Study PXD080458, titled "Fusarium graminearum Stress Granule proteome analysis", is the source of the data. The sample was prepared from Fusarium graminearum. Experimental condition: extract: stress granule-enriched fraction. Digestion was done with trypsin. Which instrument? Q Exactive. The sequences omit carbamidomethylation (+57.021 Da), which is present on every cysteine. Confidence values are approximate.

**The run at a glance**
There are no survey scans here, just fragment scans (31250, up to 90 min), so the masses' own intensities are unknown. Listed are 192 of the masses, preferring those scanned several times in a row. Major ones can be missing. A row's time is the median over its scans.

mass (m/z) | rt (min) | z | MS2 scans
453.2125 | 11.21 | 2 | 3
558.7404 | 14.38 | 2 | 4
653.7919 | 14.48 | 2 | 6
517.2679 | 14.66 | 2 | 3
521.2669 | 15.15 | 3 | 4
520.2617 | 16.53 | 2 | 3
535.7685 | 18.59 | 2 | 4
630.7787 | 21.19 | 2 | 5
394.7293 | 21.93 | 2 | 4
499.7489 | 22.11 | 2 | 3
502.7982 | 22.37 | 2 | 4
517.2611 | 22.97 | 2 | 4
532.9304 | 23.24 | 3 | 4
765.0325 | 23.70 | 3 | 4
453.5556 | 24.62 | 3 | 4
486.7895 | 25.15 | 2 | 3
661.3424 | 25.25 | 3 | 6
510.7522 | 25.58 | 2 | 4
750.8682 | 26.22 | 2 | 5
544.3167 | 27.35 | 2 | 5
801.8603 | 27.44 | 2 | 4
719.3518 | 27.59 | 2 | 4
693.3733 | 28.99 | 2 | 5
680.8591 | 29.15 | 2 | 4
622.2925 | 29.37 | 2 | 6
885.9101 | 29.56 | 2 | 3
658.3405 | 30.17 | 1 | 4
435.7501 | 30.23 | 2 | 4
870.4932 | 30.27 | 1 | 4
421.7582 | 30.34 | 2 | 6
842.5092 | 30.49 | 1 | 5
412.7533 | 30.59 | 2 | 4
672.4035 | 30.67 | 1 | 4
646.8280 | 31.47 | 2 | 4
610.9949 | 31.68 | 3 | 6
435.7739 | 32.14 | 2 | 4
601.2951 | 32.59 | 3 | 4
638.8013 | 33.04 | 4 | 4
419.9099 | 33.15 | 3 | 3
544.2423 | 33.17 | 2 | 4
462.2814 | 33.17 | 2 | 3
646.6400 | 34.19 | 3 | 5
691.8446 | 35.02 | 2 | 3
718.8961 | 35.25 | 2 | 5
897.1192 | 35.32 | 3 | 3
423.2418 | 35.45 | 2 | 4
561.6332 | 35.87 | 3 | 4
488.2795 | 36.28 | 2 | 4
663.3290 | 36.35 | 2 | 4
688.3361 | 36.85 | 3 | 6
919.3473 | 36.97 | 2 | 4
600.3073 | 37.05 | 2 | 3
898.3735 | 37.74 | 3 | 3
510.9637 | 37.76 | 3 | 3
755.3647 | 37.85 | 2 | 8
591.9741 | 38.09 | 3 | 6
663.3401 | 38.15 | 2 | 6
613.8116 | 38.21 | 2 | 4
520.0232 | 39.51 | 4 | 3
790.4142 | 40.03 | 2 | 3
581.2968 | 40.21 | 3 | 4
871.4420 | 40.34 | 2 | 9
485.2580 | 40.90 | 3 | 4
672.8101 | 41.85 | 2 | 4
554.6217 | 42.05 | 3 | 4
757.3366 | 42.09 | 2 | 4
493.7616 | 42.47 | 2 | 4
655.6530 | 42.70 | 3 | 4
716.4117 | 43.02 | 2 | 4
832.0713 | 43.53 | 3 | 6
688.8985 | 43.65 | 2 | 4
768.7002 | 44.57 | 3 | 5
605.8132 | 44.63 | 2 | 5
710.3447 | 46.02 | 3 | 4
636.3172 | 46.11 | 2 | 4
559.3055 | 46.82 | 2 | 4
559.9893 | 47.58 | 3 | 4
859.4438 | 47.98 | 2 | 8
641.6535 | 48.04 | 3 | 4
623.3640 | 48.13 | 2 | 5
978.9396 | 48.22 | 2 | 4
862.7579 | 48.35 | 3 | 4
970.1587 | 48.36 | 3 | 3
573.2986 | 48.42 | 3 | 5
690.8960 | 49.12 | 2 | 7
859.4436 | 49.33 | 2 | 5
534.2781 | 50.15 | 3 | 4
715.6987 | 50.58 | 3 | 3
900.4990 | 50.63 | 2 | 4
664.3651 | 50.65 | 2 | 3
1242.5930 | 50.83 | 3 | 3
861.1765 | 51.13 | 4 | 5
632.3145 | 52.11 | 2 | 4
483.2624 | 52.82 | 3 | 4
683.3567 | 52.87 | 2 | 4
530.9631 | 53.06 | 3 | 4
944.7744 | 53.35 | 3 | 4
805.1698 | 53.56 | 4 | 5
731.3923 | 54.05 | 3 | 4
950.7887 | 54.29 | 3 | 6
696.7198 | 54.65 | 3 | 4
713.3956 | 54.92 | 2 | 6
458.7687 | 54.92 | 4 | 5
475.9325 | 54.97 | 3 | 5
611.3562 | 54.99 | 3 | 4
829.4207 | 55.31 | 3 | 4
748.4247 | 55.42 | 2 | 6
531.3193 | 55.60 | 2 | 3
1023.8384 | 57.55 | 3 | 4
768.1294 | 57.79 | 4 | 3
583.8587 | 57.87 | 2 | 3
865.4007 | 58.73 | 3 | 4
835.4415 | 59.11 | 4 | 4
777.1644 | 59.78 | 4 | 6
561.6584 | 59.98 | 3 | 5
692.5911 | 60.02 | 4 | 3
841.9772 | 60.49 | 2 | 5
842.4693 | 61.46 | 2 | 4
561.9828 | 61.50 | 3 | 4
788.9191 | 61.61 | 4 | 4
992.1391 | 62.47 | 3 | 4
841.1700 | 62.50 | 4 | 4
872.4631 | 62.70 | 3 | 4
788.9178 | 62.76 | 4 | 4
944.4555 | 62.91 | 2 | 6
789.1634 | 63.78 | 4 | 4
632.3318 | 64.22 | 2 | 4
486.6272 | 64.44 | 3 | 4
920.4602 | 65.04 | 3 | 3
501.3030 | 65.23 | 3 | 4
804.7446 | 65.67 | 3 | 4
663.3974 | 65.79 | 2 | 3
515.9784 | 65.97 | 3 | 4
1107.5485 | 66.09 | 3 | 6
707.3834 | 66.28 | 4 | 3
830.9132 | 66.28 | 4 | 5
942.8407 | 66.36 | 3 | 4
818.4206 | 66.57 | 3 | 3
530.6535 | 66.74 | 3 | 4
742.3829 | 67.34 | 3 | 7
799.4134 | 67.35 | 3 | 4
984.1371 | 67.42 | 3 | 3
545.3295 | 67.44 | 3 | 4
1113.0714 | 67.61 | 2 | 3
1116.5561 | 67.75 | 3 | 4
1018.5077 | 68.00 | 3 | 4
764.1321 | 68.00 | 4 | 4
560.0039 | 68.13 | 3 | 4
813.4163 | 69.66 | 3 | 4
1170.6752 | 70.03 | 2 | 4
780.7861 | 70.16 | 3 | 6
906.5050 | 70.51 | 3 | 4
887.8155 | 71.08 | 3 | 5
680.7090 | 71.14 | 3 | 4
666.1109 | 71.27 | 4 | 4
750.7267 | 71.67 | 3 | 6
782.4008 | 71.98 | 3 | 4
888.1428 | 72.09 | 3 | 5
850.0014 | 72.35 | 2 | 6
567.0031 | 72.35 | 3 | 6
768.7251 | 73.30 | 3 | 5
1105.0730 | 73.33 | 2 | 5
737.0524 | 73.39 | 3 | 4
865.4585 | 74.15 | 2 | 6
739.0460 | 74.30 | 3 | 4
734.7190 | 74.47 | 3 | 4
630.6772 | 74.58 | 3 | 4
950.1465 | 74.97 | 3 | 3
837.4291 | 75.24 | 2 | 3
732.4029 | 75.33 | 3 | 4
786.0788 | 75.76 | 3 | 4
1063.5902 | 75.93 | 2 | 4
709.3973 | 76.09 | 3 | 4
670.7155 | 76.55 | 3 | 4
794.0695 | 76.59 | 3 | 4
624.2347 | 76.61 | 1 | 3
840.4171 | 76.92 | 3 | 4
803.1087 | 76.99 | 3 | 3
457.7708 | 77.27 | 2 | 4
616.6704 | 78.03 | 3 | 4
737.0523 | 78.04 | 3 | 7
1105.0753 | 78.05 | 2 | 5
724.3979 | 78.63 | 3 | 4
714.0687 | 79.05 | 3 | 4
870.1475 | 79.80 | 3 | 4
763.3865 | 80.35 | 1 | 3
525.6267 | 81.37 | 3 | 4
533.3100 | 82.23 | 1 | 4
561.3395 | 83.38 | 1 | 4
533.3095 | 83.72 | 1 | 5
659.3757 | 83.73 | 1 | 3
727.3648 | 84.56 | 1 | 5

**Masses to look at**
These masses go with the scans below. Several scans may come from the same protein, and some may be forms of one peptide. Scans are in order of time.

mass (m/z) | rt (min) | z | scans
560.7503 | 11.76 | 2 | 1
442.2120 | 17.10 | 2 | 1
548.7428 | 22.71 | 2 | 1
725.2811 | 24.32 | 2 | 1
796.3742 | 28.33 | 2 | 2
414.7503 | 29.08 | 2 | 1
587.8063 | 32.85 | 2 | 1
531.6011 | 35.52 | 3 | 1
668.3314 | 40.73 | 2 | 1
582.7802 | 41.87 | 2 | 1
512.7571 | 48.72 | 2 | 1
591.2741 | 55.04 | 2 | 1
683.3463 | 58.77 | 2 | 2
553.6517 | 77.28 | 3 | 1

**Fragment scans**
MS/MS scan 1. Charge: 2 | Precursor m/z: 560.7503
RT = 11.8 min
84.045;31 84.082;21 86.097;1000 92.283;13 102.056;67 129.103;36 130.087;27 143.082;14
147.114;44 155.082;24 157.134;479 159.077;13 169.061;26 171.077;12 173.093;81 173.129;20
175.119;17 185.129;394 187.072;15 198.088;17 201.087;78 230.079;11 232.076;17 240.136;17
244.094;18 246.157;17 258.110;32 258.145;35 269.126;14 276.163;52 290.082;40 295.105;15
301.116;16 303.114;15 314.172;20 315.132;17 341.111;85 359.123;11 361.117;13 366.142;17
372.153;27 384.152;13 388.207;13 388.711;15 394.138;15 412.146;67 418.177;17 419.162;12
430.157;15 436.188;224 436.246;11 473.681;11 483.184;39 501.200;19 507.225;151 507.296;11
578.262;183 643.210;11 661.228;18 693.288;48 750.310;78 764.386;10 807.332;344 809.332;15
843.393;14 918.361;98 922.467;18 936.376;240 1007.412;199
What each peak is:
mz,ion
147.114,y1 +K
436.188,y3 +CE
507.225,y4 +A
578.262,y5 +A
693.288,y6 +D
750.310,y7 +G
807.332,y8 +G
936.376,y9 +E
1007.412,y10 +A
185.129,b2 +IA
314.172,b3 +E
129.103,y1-H2O
130.087,y1-NH3
258.145,y2-H2O
418.177,y3-H2O
419.162,y3-NH3
918.361,y9-H2O
157.134,a2
143.082,int(AA)
159.077,int(EG-CO)
169.061,int(EG-H2O)
173.093,int(AE-CO)
187.072,int(EG)
201.087,int(AE)
230.079,int(GGD)
232.076,int(AC)
244.094,int(EGG)
258.110,int(AEG)
290.082,int(CE)
301.116,int(GGDA)
303.114,int(AAC)
315.132,int(AEGG)
359.123,int(EGGD)
361.117,int(ACE)
84.045,immonium E-H2O
84.082,immonium K-NH3
86.097,immonium L/I
102.056,immonium E
Likeliest peptide: IAEGGDAACEK - confident
From: Ubiquitin carboxyl-terminal hydrolase (FUG_LOCUS331750, A0A4E9E9R6, Gibberella zeae)

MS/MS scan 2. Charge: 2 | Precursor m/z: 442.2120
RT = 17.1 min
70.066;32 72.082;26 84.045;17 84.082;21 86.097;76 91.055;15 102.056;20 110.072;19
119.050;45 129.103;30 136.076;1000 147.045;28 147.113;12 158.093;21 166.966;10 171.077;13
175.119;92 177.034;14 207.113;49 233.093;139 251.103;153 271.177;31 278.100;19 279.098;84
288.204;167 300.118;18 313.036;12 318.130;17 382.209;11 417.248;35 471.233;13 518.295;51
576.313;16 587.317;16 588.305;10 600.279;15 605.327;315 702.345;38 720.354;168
What each peak is:
mz,ion
175.119,y1 +R
288.204,y2 +I
417.248,y3 +E
518.295,y4 +T
605.327,y5 +S
720.354,y6 +D
279.098,b2 +YD
158.093,y1-NH3
271.177,y2-NH3
587.317,y5-H2O
588.305,y5-NH3
702.345,y6-H2O
251.103,a2
300.118,int(STE-H2O)
318.130,int(STE)
84.045,immonium E-H2O
86.097,immonium L/I
102.056,immonium E
136.076,immonium Y
Likeliest peptide: YDSTEIR - confident
From: Ubiquitin carboxyl-terminal hydrolase (FUG_LOCUS331750, A0A4E9E9R6, Gibberella zeae)

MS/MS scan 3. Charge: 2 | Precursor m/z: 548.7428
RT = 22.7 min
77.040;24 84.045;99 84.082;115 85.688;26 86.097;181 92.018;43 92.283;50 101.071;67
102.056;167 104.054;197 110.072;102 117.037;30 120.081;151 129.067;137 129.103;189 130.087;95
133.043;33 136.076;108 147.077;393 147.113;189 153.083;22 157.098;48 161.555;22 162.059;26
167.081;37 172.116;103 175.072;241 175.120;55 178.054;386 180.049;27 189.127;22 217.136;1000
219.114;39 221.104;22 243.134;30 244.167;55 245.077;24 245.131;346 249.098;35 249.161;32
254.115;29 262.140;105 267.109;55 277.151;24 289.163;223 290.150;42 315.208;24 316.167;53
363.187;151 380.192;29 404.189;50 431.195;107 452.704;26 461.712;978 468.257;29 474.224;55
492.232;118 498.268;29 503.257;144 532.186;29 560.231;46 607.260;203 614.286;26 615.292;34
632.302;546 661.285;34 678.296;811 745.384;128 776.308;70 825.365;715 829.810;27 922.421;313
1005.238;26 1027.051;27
What each peak is:
mz,ion
147.113,y1 +K
262.140,y2 +D
363.187,y3 +T
492.232,y4 +E
607.260,y5 +D
678.296,y6 +A
825.365,y7 +F
922.421,y8 +P
461.712,y8²⁺
175.072,b2 +SS
129.103,y1-H2O
130.087,y1-NH3
474.224,y4-H2O
452.704,y8-H2O²⁺
254.115,b3-H2O
147.077,a2
217.136,int(PF-CO)
219.114,int(FA)
245.077,int(DE)
245.131,int(PF)
316.167,int(PFA)
431.195,int(PFAD)
661.285,int(PFADET)
84.045,immonium E-H2O
84.082,immonium K-NH3
102.056,immonium E
120.081,immonium F
Likeliest peptide: SSPFADETDK - confident
From: Ubiquitin carboxyl-terminal hydrolase (FUG_LOCUS331750, A0A4E9E9R6, Gibberella zeae)

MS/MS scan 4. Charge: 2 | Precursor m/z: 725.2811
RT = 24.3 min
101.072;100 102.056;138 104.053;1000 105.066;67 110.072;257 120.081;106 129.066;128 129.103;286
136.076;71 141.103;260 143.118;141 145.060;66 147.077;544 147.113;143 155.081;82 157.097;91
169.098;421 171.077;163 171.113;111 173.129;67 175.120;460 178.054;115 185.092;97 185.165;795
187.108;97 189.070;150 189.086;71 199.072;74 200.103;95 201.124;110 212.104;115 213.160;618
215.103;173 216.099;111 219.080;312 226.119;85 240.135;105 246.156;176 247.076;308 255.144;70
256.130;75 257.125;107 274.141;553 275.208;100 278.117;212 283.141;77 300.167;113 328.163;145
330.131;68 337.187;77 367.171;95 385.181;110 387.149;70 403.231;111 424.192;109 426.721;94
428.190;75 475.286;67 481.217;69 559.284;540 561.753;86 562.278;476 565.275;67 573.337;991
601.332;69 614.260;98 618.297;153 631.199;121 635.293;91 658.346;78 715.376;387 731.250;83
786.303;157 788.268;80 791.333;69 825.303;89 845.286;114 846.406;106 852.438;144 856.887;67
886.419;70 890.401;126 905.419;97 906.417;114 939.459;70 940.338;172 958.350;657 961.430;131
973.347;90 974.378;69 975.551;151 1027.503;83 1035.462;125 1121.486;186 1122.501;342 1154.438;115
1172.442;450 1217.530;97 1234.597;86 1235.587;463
What each peak is:
mz,ion
147.077,y2 +GA
278.117,y3 +M
129.066,b2 +AG
200.103,b3 +A
257.125,b4 +G
328.163,b5 +A
385.181,b6 +G
614.260,b9 +GGD
786.303,b11 +GD
958.350,b13 +GD
1172.442,b15 +VD
367.171,b6-H2O
424.192,b7-H2O
481.217,b8-H2O
825.303,b12-H2O
940.338,b13-H2O
1154.438,b15-H2O
101.072,a2
300.167,a5
330.131,int(DVD)
387.149,int(DGDV)
104.053,immonium M
Likeliest peptide: AGAGAGGGDGDGDVDMGA - confident
From: Ubiquitin carboxyl-terminal hydrolase (FUG_LOCUS331750, A0A4E9E9R6, Gibberella zeae)

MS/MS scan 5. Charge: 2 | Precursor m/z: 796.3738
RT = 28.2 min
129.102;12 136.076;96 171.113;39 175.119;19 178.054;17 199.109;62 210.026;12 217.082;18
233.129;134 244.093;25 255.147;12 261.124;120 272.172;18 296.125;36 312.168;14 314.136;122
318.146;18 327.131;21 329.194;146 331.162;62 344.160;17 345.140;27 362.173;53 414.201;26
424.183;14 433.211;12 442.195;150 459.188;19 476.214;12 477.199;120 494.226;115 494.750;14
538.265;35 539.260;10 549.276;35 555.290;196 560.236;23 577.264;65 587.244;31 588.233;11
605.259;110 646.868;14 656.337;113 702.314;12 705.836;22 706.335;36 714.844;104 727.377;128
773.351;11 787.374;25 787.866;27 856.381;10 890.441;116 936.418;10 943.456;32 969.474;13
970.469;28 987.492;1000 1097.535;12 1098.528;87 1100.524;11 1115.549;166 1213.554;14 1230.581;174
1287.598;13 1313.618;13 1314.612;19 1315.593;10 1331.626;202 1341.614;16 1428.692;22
What each peak is:
mz,ion
175.119,y1 +R
272.172,y2 +P
329.194,y3 +G
555.290,y5 +PE
656.337,y6 +T
727.377,y7 +A
890.441,y8 +Y
987.492,y9 +P
1115.549,y10 +Q
1230.581,y11 +D
1331.626,y12 +T
1428.692,y13 +P
714.844,y13²⁺
261.124,b2 +YP
362.173,b3 +T
477.199,b4 +D
605.259,b5 +Q
702.314,b6 +P
936.418,b8 +YA
255.147,y2-NH3
312.168,y3-NH3
538.265,y5-NH3
969.474,y9-H2O
970.469,y9-NH3
1097.535,y10-H2O
1098.528,y10-NH3
549.276,y10-H2O²⁺
1213.554,y11-NH3
1313.618,y12-H2O
1314.612,y12-NH3
705.836,y13-H2O²⁺
706.335,y13-NH3²⁺
344.160,b3-H2O
459.188,b4-H2O
587.244,b5-H2O
588.233,b5-NH3
233.129,a2
577.264,a5
787.374,parent-H2O²⁺
787.866,parent-NH3²⁺
171.113,int(PT-CO)
199.109,int(PT)
217.082,int(TD)
244.093,int(DQ)
296.125,int(PTD-H2O)
314.136,int(PTD)
327.131,int(TDQ-H2O)
345.140,int(TDQ)
433.211,int(PYAT)
442.195,int(PTDQ)
136.076,immonium Y
Likeliest peptide: YPTDQPYATPEGPR - confident
From: Ubiquitin carboxyl-terminal hydrolase (FUG_LOCUS331750, A0A4E9E9R6, Gibberella zeae)

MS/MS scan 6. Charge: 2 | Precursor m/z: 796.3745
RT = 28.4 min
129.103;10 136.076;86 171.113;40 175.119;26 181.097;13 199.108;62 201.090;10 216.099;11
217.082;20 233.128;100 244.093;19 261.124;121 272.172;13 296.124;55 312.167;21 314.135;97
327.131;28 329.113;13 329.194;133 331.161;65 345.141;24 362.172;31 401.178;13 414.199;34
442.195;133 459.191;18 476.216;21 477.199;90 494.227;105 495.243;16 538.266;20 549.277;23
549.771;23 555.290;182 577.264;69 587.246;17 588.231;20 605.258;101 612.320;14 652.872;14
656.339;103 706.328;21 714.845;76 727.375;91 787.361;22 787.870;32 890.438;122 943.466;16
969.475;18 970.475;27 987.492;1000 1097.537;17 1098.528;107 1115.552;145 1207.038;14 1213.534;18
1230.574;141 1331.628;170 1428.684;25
Same precursor as scan 5 and at about the same time. The peaks in common include scan 5's y7, y8, y9, y10, y11, y12, y13 and y13²⁺.
What each peak is:
mz,ion
175.119,y1 +R
272.172,y2 +P
329.194,y3 +G
555.290,y5 +PE
656.339,y6 +T
727.375,y7 +A
890.438,y8 +Y
987.492,y9 +P
1115.552,y10 +Q
1230.574,y11 +D
1331.628,y12 +T
1428.684,y13 +P
714.845,y13²⁺
261.124,b2 +YP
362.172,b3 +T
477.199,b4 +D
605.258,b5 +Q
312.167,y3-NH3
538.266,y5-NH3
969.475,y9-H2O
1097.537,y10-H2O
1098.528,y10-NH3
549.277,y10-H2O²⁺
549.771,y10-NH3²⁺
706.328,y13-NH3²⁺
459.191,b4-H2O
587.246,b5-H2O
588.231,b5-NH3
233.128,a2
577.264,a5
171.113,int(PT-CO)
181.097,int(PT-H2O)
199.108,int(PT)
216.099,int(DQ-CO)
217.082,int(TD)
244.093,int(DQ)
296.124,int(PTD-H2O)
314.135,int(PTD)
327.131,int(TDQ-H2O)
345.141,int(TDQ)
442.195,int(PTDQ)
136.076,immonium Y
Likeliest peptide: YPTDQPYATPEGPR - confident
From: Ubiquitin carboxyl-terminal hydrolase (FUG_LOCUS331750, A0A4E9E9R6, Gibberella zeae)

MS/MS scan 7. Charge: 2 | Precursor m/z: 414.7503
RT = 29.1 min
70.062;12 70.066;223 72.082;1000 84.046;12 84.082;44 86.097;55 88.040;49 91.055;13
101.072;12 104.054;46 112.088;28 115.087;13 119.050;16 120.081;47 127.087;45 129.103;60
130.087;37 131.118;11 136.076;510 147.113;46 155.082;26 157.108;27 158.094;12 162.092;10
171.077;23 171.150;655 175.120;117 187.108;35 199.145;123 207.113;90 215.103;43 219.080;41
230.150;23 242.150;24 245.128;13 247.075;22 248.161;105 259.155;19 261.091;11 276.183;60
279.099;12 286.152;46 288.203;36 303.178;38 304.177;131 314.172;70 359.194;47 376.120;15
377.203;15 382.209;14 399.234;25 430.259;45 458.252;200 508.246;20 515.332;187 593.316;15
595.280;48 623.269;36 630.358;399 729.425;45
What each peak is:
mz,ion
175.120,y1 +R
303.178,y2 +Q
515.332,y4 +VL
630.358,y5 +D
729.425,y6 +V
199.145,b2 +VV
314.172,b3 +D
157.108,y1-H2O
158.094,y1-NH3
286.152,y2-NH3
399.234,y3-NH3
171.150,a2
187.108,int(VD-CO)
215.103,int(VD)
242.150,int(LQ)
72.082,immonium V
84.046,immonium Q-NH3
86.097,immonium L/I
88.040,immonium D
101.072,immonium Q
112.088,immonium R-NH3
Likeliest peptide: VVDVLQR - confident
From: Ubiquitin carboxyl-terminal hydrolase (FUG_LOCUS331750, A0A4E9E9R6, Gibberella zeae)
Likely co-fragmented peptide: RFPGYDMETK (3+), giving y1 147.113, y2 248.161, b2 304.177, y3 377.203, b4 458.252, y4 508.246, y5 623.269

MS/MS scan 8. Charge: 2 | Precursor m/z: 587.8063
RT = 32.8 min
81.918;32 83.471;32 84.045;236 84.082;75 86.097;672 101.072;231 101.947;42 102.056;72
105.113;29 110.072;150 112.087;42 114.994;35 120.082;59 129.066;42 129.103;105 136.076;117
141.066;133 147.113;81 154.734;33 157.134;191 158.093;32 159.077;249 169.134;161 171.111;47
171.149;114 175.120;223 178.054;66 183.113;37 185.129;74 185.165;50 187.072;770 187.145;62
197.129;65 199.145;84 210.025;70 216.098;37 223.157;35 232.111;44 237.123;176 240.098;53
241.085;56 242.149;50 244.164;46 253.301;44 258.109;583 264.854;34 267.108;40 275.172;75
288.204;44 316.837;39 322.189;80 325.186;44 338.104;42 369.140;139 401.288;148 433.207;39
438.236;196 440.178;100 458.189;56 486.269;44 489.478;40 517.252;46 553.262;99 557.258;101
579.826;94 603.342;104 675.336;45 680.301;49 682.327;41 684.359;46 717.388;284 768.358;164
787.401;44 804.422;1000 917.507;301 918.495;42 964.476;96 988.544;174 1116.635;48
What each peak is:
mz,ion
175.120,y1 +R
288.204,y2 +I
401.288,y3 +L
603.342,y5 +SD
717.388,y6 +N
804.422,y7 +S
917.507,y8 +L
988.544,y9 +A
187.072,b2 +GE
258.109,b3 +A
158.093,y1-NH3
787.401,y7-NH3
240.098,b3-H2O
159.077,a2
157.134,int(AL-CO)
185.129,int(AL)
84.045,immonium E-H2O
86.097,immonium L/I
102.056,immonium E
112.087,immonium R-NH3
Likeliest peptide: GEALSNSDLIR - confident
From: Ubiquitin carboxyl-terminal hydrolase (FUG_LOCUS331750, A0A4E9E9R6, Gibberella zeae)

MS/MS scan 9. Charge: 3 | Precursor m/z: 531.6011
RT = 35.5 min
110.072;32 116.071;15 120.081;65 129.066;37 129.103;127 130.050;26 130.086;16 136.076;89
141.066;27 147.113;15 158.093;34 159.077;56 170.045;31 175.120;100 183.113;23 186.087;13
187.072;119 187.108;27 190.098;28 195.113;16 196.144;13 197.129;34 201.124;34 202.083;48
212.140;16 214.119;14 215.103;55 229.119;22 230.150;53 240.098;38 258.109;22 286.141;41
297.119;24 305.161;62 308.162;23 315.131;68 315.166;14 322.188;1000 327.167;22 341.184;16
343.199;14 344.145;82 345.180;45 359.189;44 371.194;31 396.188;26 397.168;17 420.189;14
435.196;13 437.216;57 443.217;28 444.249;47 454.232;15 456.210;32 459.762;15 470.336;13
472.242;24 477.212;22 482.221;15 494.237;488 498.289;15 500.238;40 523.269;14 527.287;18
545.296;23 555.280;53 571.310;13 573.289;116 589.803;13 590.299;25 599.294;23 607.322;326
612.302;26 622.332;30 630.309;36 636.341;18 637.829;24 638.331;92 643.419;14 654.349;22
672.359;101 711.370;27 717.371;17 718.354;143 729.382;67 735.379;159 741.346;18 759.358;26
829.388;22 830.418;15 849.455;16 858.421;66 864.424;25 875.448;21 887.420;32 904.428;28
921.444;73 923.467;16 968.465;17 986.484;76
What each peak is:
mz,ion
175.120,y1 +R
322.188,y2 +F
437.216,y3 +D
494.237,y4 +G
607.322,y5 +L
735.379,y6 +Q
864.424,y7 +E
921.444,y8 +G
230.150,b2 +TK
345.180,b3 +D
444.249,b4 +V
573.289,b5 +E
672.359,b6 +V
729.382,b7 +G
858.421,b8 +E
986.484,b9 +Q
158.093,y1-NH3
305.161,y2-NH3
420.189,y3-NH3
477.212,y4-NH3
590.299,y5-NH3
717.371,y6-H2O
718.354,y6-NH3
359.189,y6-H2O²⁺
212.140,b2-H2O
327.167,b3-H2O
555.280,b5-H2O
654.349,b6-H2O
711.370,b7-H2O
968.465,b9-H2O
545.296,a5
159.077,int(GE-CO)
187.072,int(GE)
187.108,int(DV-CO)
201.124,int(VE-CO)
215.103,int(DV)
229.119,int(VE)
240.098,int(EQ-H2O)
258.109,int(EQ)
286.141,int(EVG)
297.119,int(GEQ-H2O)
315.131,int(GEQ)
343.199,int(KDV)
344.145,int(DVE)
371.194,int(EQL)
443.217,int(DVEV)
472.242,int(KDVE)
120.081,immonium F
Likeliest peptide: TKDVEVGEQLGDFR - confident
From: Ubiquitin carboxyl-terminal hydrolase (FUG_LOCUS331750, A0A4E9E9R6, Gibberella zeae)

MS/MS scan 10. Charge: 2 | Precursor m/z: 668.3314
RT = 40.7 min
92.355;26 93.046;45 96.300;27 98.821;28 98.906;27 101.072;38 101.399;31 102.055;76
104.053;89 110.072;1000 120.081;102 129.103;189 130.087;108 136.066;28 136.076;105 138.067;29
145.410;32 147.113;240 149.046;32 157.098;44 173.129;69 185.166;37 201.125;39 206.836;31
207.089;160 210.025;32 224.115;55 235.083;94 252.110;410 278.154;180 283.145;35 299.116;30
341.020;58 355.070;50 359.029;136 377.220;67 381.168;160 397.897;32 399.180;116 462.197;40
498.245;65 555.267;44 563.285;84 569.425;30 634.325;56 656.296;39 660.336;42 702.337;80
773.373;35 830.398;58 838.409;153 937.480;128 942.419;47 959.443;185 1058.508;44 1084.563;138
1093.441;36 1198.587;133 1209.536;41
What each peak is:
mz,ion
147.113,y1 +K
278.154,y2 +M
377.220,y3 +V
563.285,y5 +GE
634.325,y6 +A
838.409,y8 +GF
937.480,y9 +V
1084.563,y10 +F
1198.587,y11 +N
252.110,b2 +HN
399.180,b3 +F
498.245,b4 +V
555.267,b5 +G
702.337,b6 +F
773.373,b7 +A
830.398,b8 +G
959.443,b9 +E
1058.508,b10 +V
129.103,y1-H2O
130.087,y1-NH3
235.083,b2-NH3
381.168,b3-H2O
942.419,b9-NH3
224.115,a2
157.098,int(VG)
102.055,immonium E
104.053,immonium M
110.072,immonium H
120.081,immonium F
Likeliest peptide: HNFVGFAGEVMK - confident
From: Ubiquitin carboxyl-terminal hydrolase (FUG_LOCUS331750, A0A4E9E9R6, Gibberella zeae)

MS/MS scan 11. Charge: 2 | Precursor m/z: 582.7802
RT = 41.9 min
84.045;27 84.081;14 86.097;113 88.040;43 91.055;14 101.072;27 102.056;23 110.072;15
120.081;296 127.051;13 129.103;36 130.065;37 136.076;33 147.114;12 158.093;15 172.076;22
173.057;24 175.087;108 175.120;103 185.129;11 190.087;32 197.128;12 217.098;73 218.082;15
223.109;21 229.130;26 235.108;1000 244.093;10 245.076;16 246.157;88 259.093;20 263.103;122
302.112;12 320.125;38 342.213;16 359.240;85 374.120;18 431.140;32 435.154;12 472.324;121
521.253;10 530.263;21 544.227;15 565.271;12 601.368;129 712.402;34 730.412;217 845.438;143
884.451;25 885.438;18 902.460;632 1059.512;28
What each peak is:
mz,ion
175.120,y1 +R
246.157,y2 +A
359.240,y3 +L
472.324,y4 +L
601.368,y5 +E
730.412,y6 +E
845.438,y7 +D
902.460,y8 +G
263.103,b2 +DF
320.125,b3 +G
435.154,b4 +D
158.093,y1-NH3
229.130,y2-NH3
342.213,y3-NH3
712.402,y6-H2O
884.451,y8-H2O
885.438,y8-NH3
302.112,b3-H2O
88.040,a1
235.108,a2
173.057,int(GD)
185.129,int(LA)
245.076,int(DE)
259.093,int(EE)
374.120,int(DEE)
431.140,int(GDEE)
84.045,immonium E-H2O
86.097,immonium L/I
102.056,immonium E
120.081,immonium F
Likeliest peptide: DFGDEELLAR - confident
From: Ubiquitin carboxyl-terminal hydrolase (FUG_LOCUS331750, A0A4E9E9R6, Gibberella zeae)

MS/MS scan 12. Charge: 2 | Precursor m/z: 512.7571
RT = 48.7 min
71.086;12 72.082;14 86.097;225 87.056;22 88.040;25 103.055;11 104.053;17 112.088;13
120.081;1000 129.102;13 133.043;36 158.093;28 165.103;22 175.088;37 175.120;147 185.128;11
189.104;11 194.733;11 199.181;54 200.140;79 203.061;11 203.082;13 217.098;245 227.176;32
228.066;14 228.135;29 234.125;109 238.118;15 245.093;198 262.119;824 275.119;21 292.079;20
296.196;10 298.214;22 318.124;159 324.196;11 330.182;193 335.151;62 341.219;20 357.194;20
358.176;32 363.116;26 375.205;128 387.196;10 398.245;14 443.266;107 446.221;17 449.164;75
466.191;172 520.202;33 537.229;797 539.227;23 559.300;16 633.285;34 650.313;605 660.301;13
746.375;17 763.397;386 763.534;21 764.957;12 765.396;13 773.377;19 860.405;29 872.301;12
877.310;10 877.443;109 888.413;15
What each peak is:
mz,ion
175.120,y1 +R
335.151,y2 +C
466.191,y3 +M
537.229,y4 +A
650.313,y5 +L
763.397,y6 +L
877.443,y7 +N
262.119,b2 +FN
375.205,b3 +L
158.093,y1-NH3
318.124,y2-NH3
449.164,y3-NH3
520.202,y4-NH3
633.285,y5-NH3
746.375,y6-NH3
245.093,b2-NH3
357.194,b3-H2O
358.176,b3-NH3
234.125,a2
185.128,int(LA)
199.181,int(LL-CO)
200.140,int(NL-CO)
227.176,int(LL)
228.135,int(NL)
292.079,int(MC)
298.214,int(LLA)
341.219,int(NLL)
363.116,int(AMC)
86.097,immonium L/I
87.056,immonium N
104.053,immonium M
112.088,immonium R-NH3
120.081,immonium F
133.043,immonium C(cam)
Likeliest peptide: FNLLAMCR - confident
From: Ubiquitin carboxyl-terminal hydrolase (FUG_LOCUS331750, A0A4E9E9R6, Gibberella zeae)

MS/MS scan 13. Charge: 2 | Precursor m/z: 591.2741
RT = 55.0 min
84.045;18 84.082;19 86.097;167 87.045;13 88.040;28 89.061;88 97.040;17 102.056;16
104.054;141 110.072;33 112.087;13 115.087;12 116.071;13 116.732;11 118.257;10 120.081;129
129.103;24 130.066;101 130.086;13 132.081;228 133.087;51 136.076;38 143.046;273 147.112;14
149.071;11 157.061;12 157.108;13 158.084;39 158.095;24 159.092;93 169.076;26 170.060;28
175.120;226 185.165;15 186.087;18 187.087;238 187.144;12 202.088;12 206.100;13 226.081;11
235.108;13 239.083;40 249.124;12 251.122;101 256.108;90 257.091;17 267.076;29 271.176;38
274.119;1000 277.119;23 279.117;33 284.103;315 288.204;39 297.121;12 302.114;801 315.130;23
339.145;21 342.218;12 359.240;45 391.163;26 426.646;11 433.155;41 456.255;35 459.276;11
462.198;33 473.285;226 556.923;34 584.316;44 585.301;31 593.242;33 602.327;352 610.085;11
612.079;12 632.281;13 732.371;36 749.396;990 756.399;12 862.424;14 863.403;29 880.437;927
What each peak is:
mz,ion
175.120,y1 +R
288.204,y2 +L
359.240,y3 +A
473.285,y4 +N
602.327,y5 +E
749.396,y6 +F
880.437,y7 +M
302.114,b2 +DW
433.155,b3 +M
157.108,y1-H2O
158.095,y1-NH3
271.176,y2-NH3
342.218,y3-NH3
456.255,y4-NH3
584.316,y5-H2O
585.301,y5-NH3
732.371,y6-NH3
862.424,y7-H2O
863.403,y7-NH3
284.103,b2-H2O
88.040,a1
274.119,a2
186.087,int(NA)
249.124,int(FE-CO)
251.122,int(MF-CO)
277.119,int(FE)
279.117,int(MF)
297.121,int(ENA-H2O)
315.130,int(ENA)
391.163,int(FEN)
462.198,int(FENA)
84.045,immonium E-H2O
86.097,immonium L/I
102.056,immonium E
104.054,immonium M
112.087,immonium R-NH3
120.081,immonium F
159.092,immonium W
Likeliest peptide: DWMFENALR - confident
From: Ubiquitin carboxyl-terminal hydrolase (FUG_LOCUS331750, A0A4E9E9R6, Gibberella zeae)

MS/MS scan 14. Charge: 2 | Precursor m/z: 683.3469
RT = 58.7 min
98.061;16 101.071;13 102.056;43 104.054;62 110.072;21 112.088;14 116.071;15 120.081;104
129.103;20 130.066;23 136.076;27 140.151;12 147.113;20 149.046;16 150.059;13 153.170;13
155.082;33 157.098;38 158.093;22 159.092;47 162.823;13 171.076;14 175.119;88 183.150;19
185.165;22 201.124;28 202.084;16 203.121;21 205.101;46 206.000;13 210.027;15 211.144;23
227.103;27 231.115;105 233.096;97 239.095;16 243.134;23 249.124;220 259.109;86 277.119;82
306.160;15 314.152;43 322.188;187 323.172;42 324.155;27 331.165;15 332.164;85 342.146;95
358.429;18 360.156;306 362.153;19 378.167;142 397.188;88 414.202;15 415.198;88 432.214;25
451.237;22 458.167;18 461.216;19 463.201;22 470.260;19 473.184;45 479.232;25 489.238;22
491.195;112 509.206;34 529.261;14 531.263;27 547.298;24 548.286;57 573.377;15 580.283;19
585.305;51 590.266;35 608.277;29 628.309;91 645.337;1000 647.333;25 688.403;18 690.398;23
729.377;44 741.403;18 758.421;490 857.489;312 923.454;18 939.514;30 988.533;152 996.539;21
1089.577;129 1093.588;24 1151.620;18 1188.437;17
What each peak is:
mz,ion
175.119,y1 +R
322.188,y2 +F
548.286,y4 +PE
645.337,y5 +P
323.172,y5²⁺
758.421,y6 +L
857.489,y7 +V
988.533,y8 +M
1089.577,y9 +T
277.119,b2 +EF
378.167,b3 +T
509.206,b4 +M
608.277,b5 +V
158.093,y1-NH3
531.263,y4-NH3
628.309,y5-NH3
259.109,b2-H2O
360.156,b3-H2O
491.195,b4-H2O
590.266,b5-H2O
102.056,a1
249.124,a2
580.283,a5
183.150,int(LP-CO)
203.121,int(MV-CO)
205.101,int(TM-CO)
211.144,int(LP)
227.103,int(PE)
231.115,int(MV)
233.096,int(TM)
314.152,int(TMV-H2O)
324.155,int(PPE)
332.164,int(TMV)
479.232,int(FTMV)
104.054,immonium M
112.088,immonium R-NH3
120.081,immonium F
Likeliest peptide: EFTMVLPPEFR - confident
From: Ubiquitin carboxyl-terminal hydrolase (FUG_LOCUS331750, A0A4E9E9R6, Gibberella zeae)

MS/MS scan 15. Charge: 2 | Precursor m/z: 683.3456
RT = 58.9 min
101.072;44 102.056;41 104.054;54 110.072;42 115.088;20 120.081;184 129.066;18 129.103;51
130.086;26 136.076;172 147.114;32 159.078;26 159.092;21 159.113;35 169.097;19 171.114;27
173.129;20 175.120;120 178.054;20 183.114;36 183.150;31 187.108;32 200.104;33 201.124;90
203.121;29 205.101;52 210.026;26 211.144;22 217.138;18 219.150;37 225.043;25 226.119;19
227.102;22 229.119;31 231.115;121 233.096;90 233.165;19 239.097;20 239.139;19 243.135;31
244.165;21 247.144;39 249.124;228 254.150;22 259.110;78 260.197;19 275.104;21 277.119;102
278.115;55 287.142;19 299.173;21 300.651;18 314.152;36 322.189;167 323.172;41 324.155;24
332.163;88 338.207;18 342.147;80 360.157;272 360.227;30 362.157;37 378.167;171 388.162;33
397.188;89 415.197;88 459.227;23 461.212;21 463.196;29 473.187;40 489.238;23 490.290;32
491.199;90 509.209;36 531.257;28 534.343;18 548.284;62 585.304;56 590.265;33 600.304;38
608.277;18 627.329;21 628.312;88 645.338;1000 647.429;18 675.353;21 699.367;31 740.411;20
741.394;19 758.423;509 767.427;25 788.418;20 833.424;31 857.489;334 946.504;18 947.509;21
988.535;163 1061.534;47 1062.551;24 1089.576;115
Same precursor as scan 14 and at about the same time. The peaks in common include scan 14's y2, y4, y5, y5²⁺, y6, y7, y8 and y9.
What each peak is:
mz,ion
175.120,y1 +R
322.189,y2 +F
548.284,y4 +PE
645.338,y5 +P
323.172,y5²⁺
758.423,y6 +L
857.489,y7 +V
988.535,y8 +M
1089.576,y9 +T
277.119,b2 +EF
378.167,b3 +T
509.209,b4 +M
608.277,b5 +V
531.257,y4-NH3
627.329,y5-H2O
628.312,y5-NH3
740.411,y6-H2O
741.394,y6-NH3
259.110,b2-H2O
360.157,b3-H2O
491.199,b4-H2O
590.265,b5-H2O
102.056,a1
249.124,a2
183.150,int(LP-CO)
203.121,int(MV-CO)
205.101,int(TM-CO)
211.144,int(LP)
227.102,int(PE)
231.115,int(MV)
233.096,int(TM)
314.152,int(TMV-H2O)
324.155,int(PPE)
332.163,int(TMV)
104.054,immonium M
120.081,immonium F
Likeliest peptide: EFTMVLPPEFR - confident
From: Ubiquitin carboxyl-terminal hydrolase (FUG_LOCUS331750, A0A4E9E9R6, Gibberella zeae)

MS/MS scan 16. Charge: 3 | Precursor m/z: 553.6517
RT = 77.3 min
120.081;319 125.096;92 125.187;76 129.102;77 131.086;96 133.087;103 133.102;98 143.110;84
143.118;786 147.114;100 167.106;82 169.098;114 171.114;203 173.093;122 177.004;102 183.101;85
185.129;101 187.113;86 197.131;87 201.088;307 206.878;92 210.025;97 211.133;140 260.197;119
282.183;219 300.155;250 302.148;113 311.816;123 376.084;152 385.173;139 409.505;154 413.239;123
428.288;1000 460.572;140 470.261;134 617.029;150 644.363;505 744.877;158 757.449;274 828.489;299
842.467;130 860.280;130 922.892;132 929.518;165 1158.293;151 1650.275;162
What each peak is:
mz,ion
147.114,y1 +K
260.197,y2 +I
428.288,y4 +PA
644.363,y6 +TD
757.449,y7 +L
828.489,y8 +A
929.518,y9 +T
171.114,b2 +GI
470.261,b5 +AEV
129.102,y1-H2O
143.118,a2
169.098,int(PA)
173.093,int(TA)
185.129,int(IA)
201.088,int(AE)
282.183,int(PAI)
300.155,int(AEV)
385.173,int(TDPA)
413.239,int(IAEV)
120.081,immonium F
Likeliest peptide: GIAEVIFTALTDPAIK - confident
From: Enhancer of mRNA-decapping protein 3 (FUG_LOCUS407387, A0A2H3HTH3, Gibberella zeae)

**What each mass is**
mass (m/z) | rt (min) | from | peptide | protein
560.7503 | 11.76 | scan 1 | IAEGGDAACEK | Ubiquitin carboxyl-terminal hydrolase (A0A4E9E9R6)
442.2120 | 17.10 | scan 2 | YDSTEIR | Ubiquitin carboxyl-terminal hydrolase (A0A4E9E9R6)
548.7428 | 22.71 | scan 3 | SSPFADETDK | Ubiquitin carboxyl-terminal hydrolase (A0A4E9E9R6)
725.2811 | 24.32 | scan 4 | AGAGAGGGDGDGDVDMGA | Ubiquitin carboxyl-terminal hydrolase (A0A4E9E9R6)
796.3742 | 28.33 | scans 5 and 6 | YPTDQPYATPEGPR | Ubiquitin carboxyl-terminal hydrolase (A0A4E9E9R6)
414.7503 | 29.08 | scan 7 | VVDVLQR | Ubiquitin carboxyl-terminal hydrolase (A0A4E9E9R6)
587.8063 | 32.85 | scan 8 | GEALSNSDLIR | Ubiquitin carboxyl-terminal hydrolase (A0A4E9E9R6)
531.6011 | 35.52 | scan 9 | TKDVEVGEQLGDFR | Ubiquitin carboxyl-terminal hydrolase (A0A4E9E9R6)
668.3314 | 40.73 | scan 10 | HNFVGFAGEVMK | Ubiquitin carboxyl-terminal hydrolase (A0A4E9E9R6)
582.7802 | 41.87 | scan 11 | DFGDEELLAR | Ubiquitin carboxyl-terminal hydrolase (A0A4E9E9R6)
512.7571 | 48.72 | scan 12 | FNLLAMCR | Ubiquitin carboxyl-terminal hydrolase (A0A4E9E9R6)
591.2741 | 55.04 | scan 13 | DWMFENALR | Ubiquitin carboxyl-terminal hydrolase (A0A4E9E9R6)
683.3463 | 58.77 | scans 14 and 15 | EFTMVLPPEFR | Ubiquitin carboxyl-terminal hydrolase (A0A4E9E9R6)
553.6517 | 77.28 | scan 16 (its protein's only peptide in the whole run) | GIAEVIFTALTDPAIK | Enhancer of mRNA-decapping protein 3 (A0A2H3HTH3) (rests on one peptide)

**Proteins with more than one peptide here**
- Scans 1, 2, 3, 4, 5, 6, 7, 8, 9, 10, 11, 12, 13, 14 and 15: 13 peptides of Ubiquitin carboxyl-terminal hydrolase (FUG_LOCUS331750, A0A4E9E9R6, Gibberella zeae). These scans cover residues 58-71, 107-142, 151-160, 206-212, 217-231, 239-248, 255-263, 265-276, 283-293 and 313-330 of its 330 residues.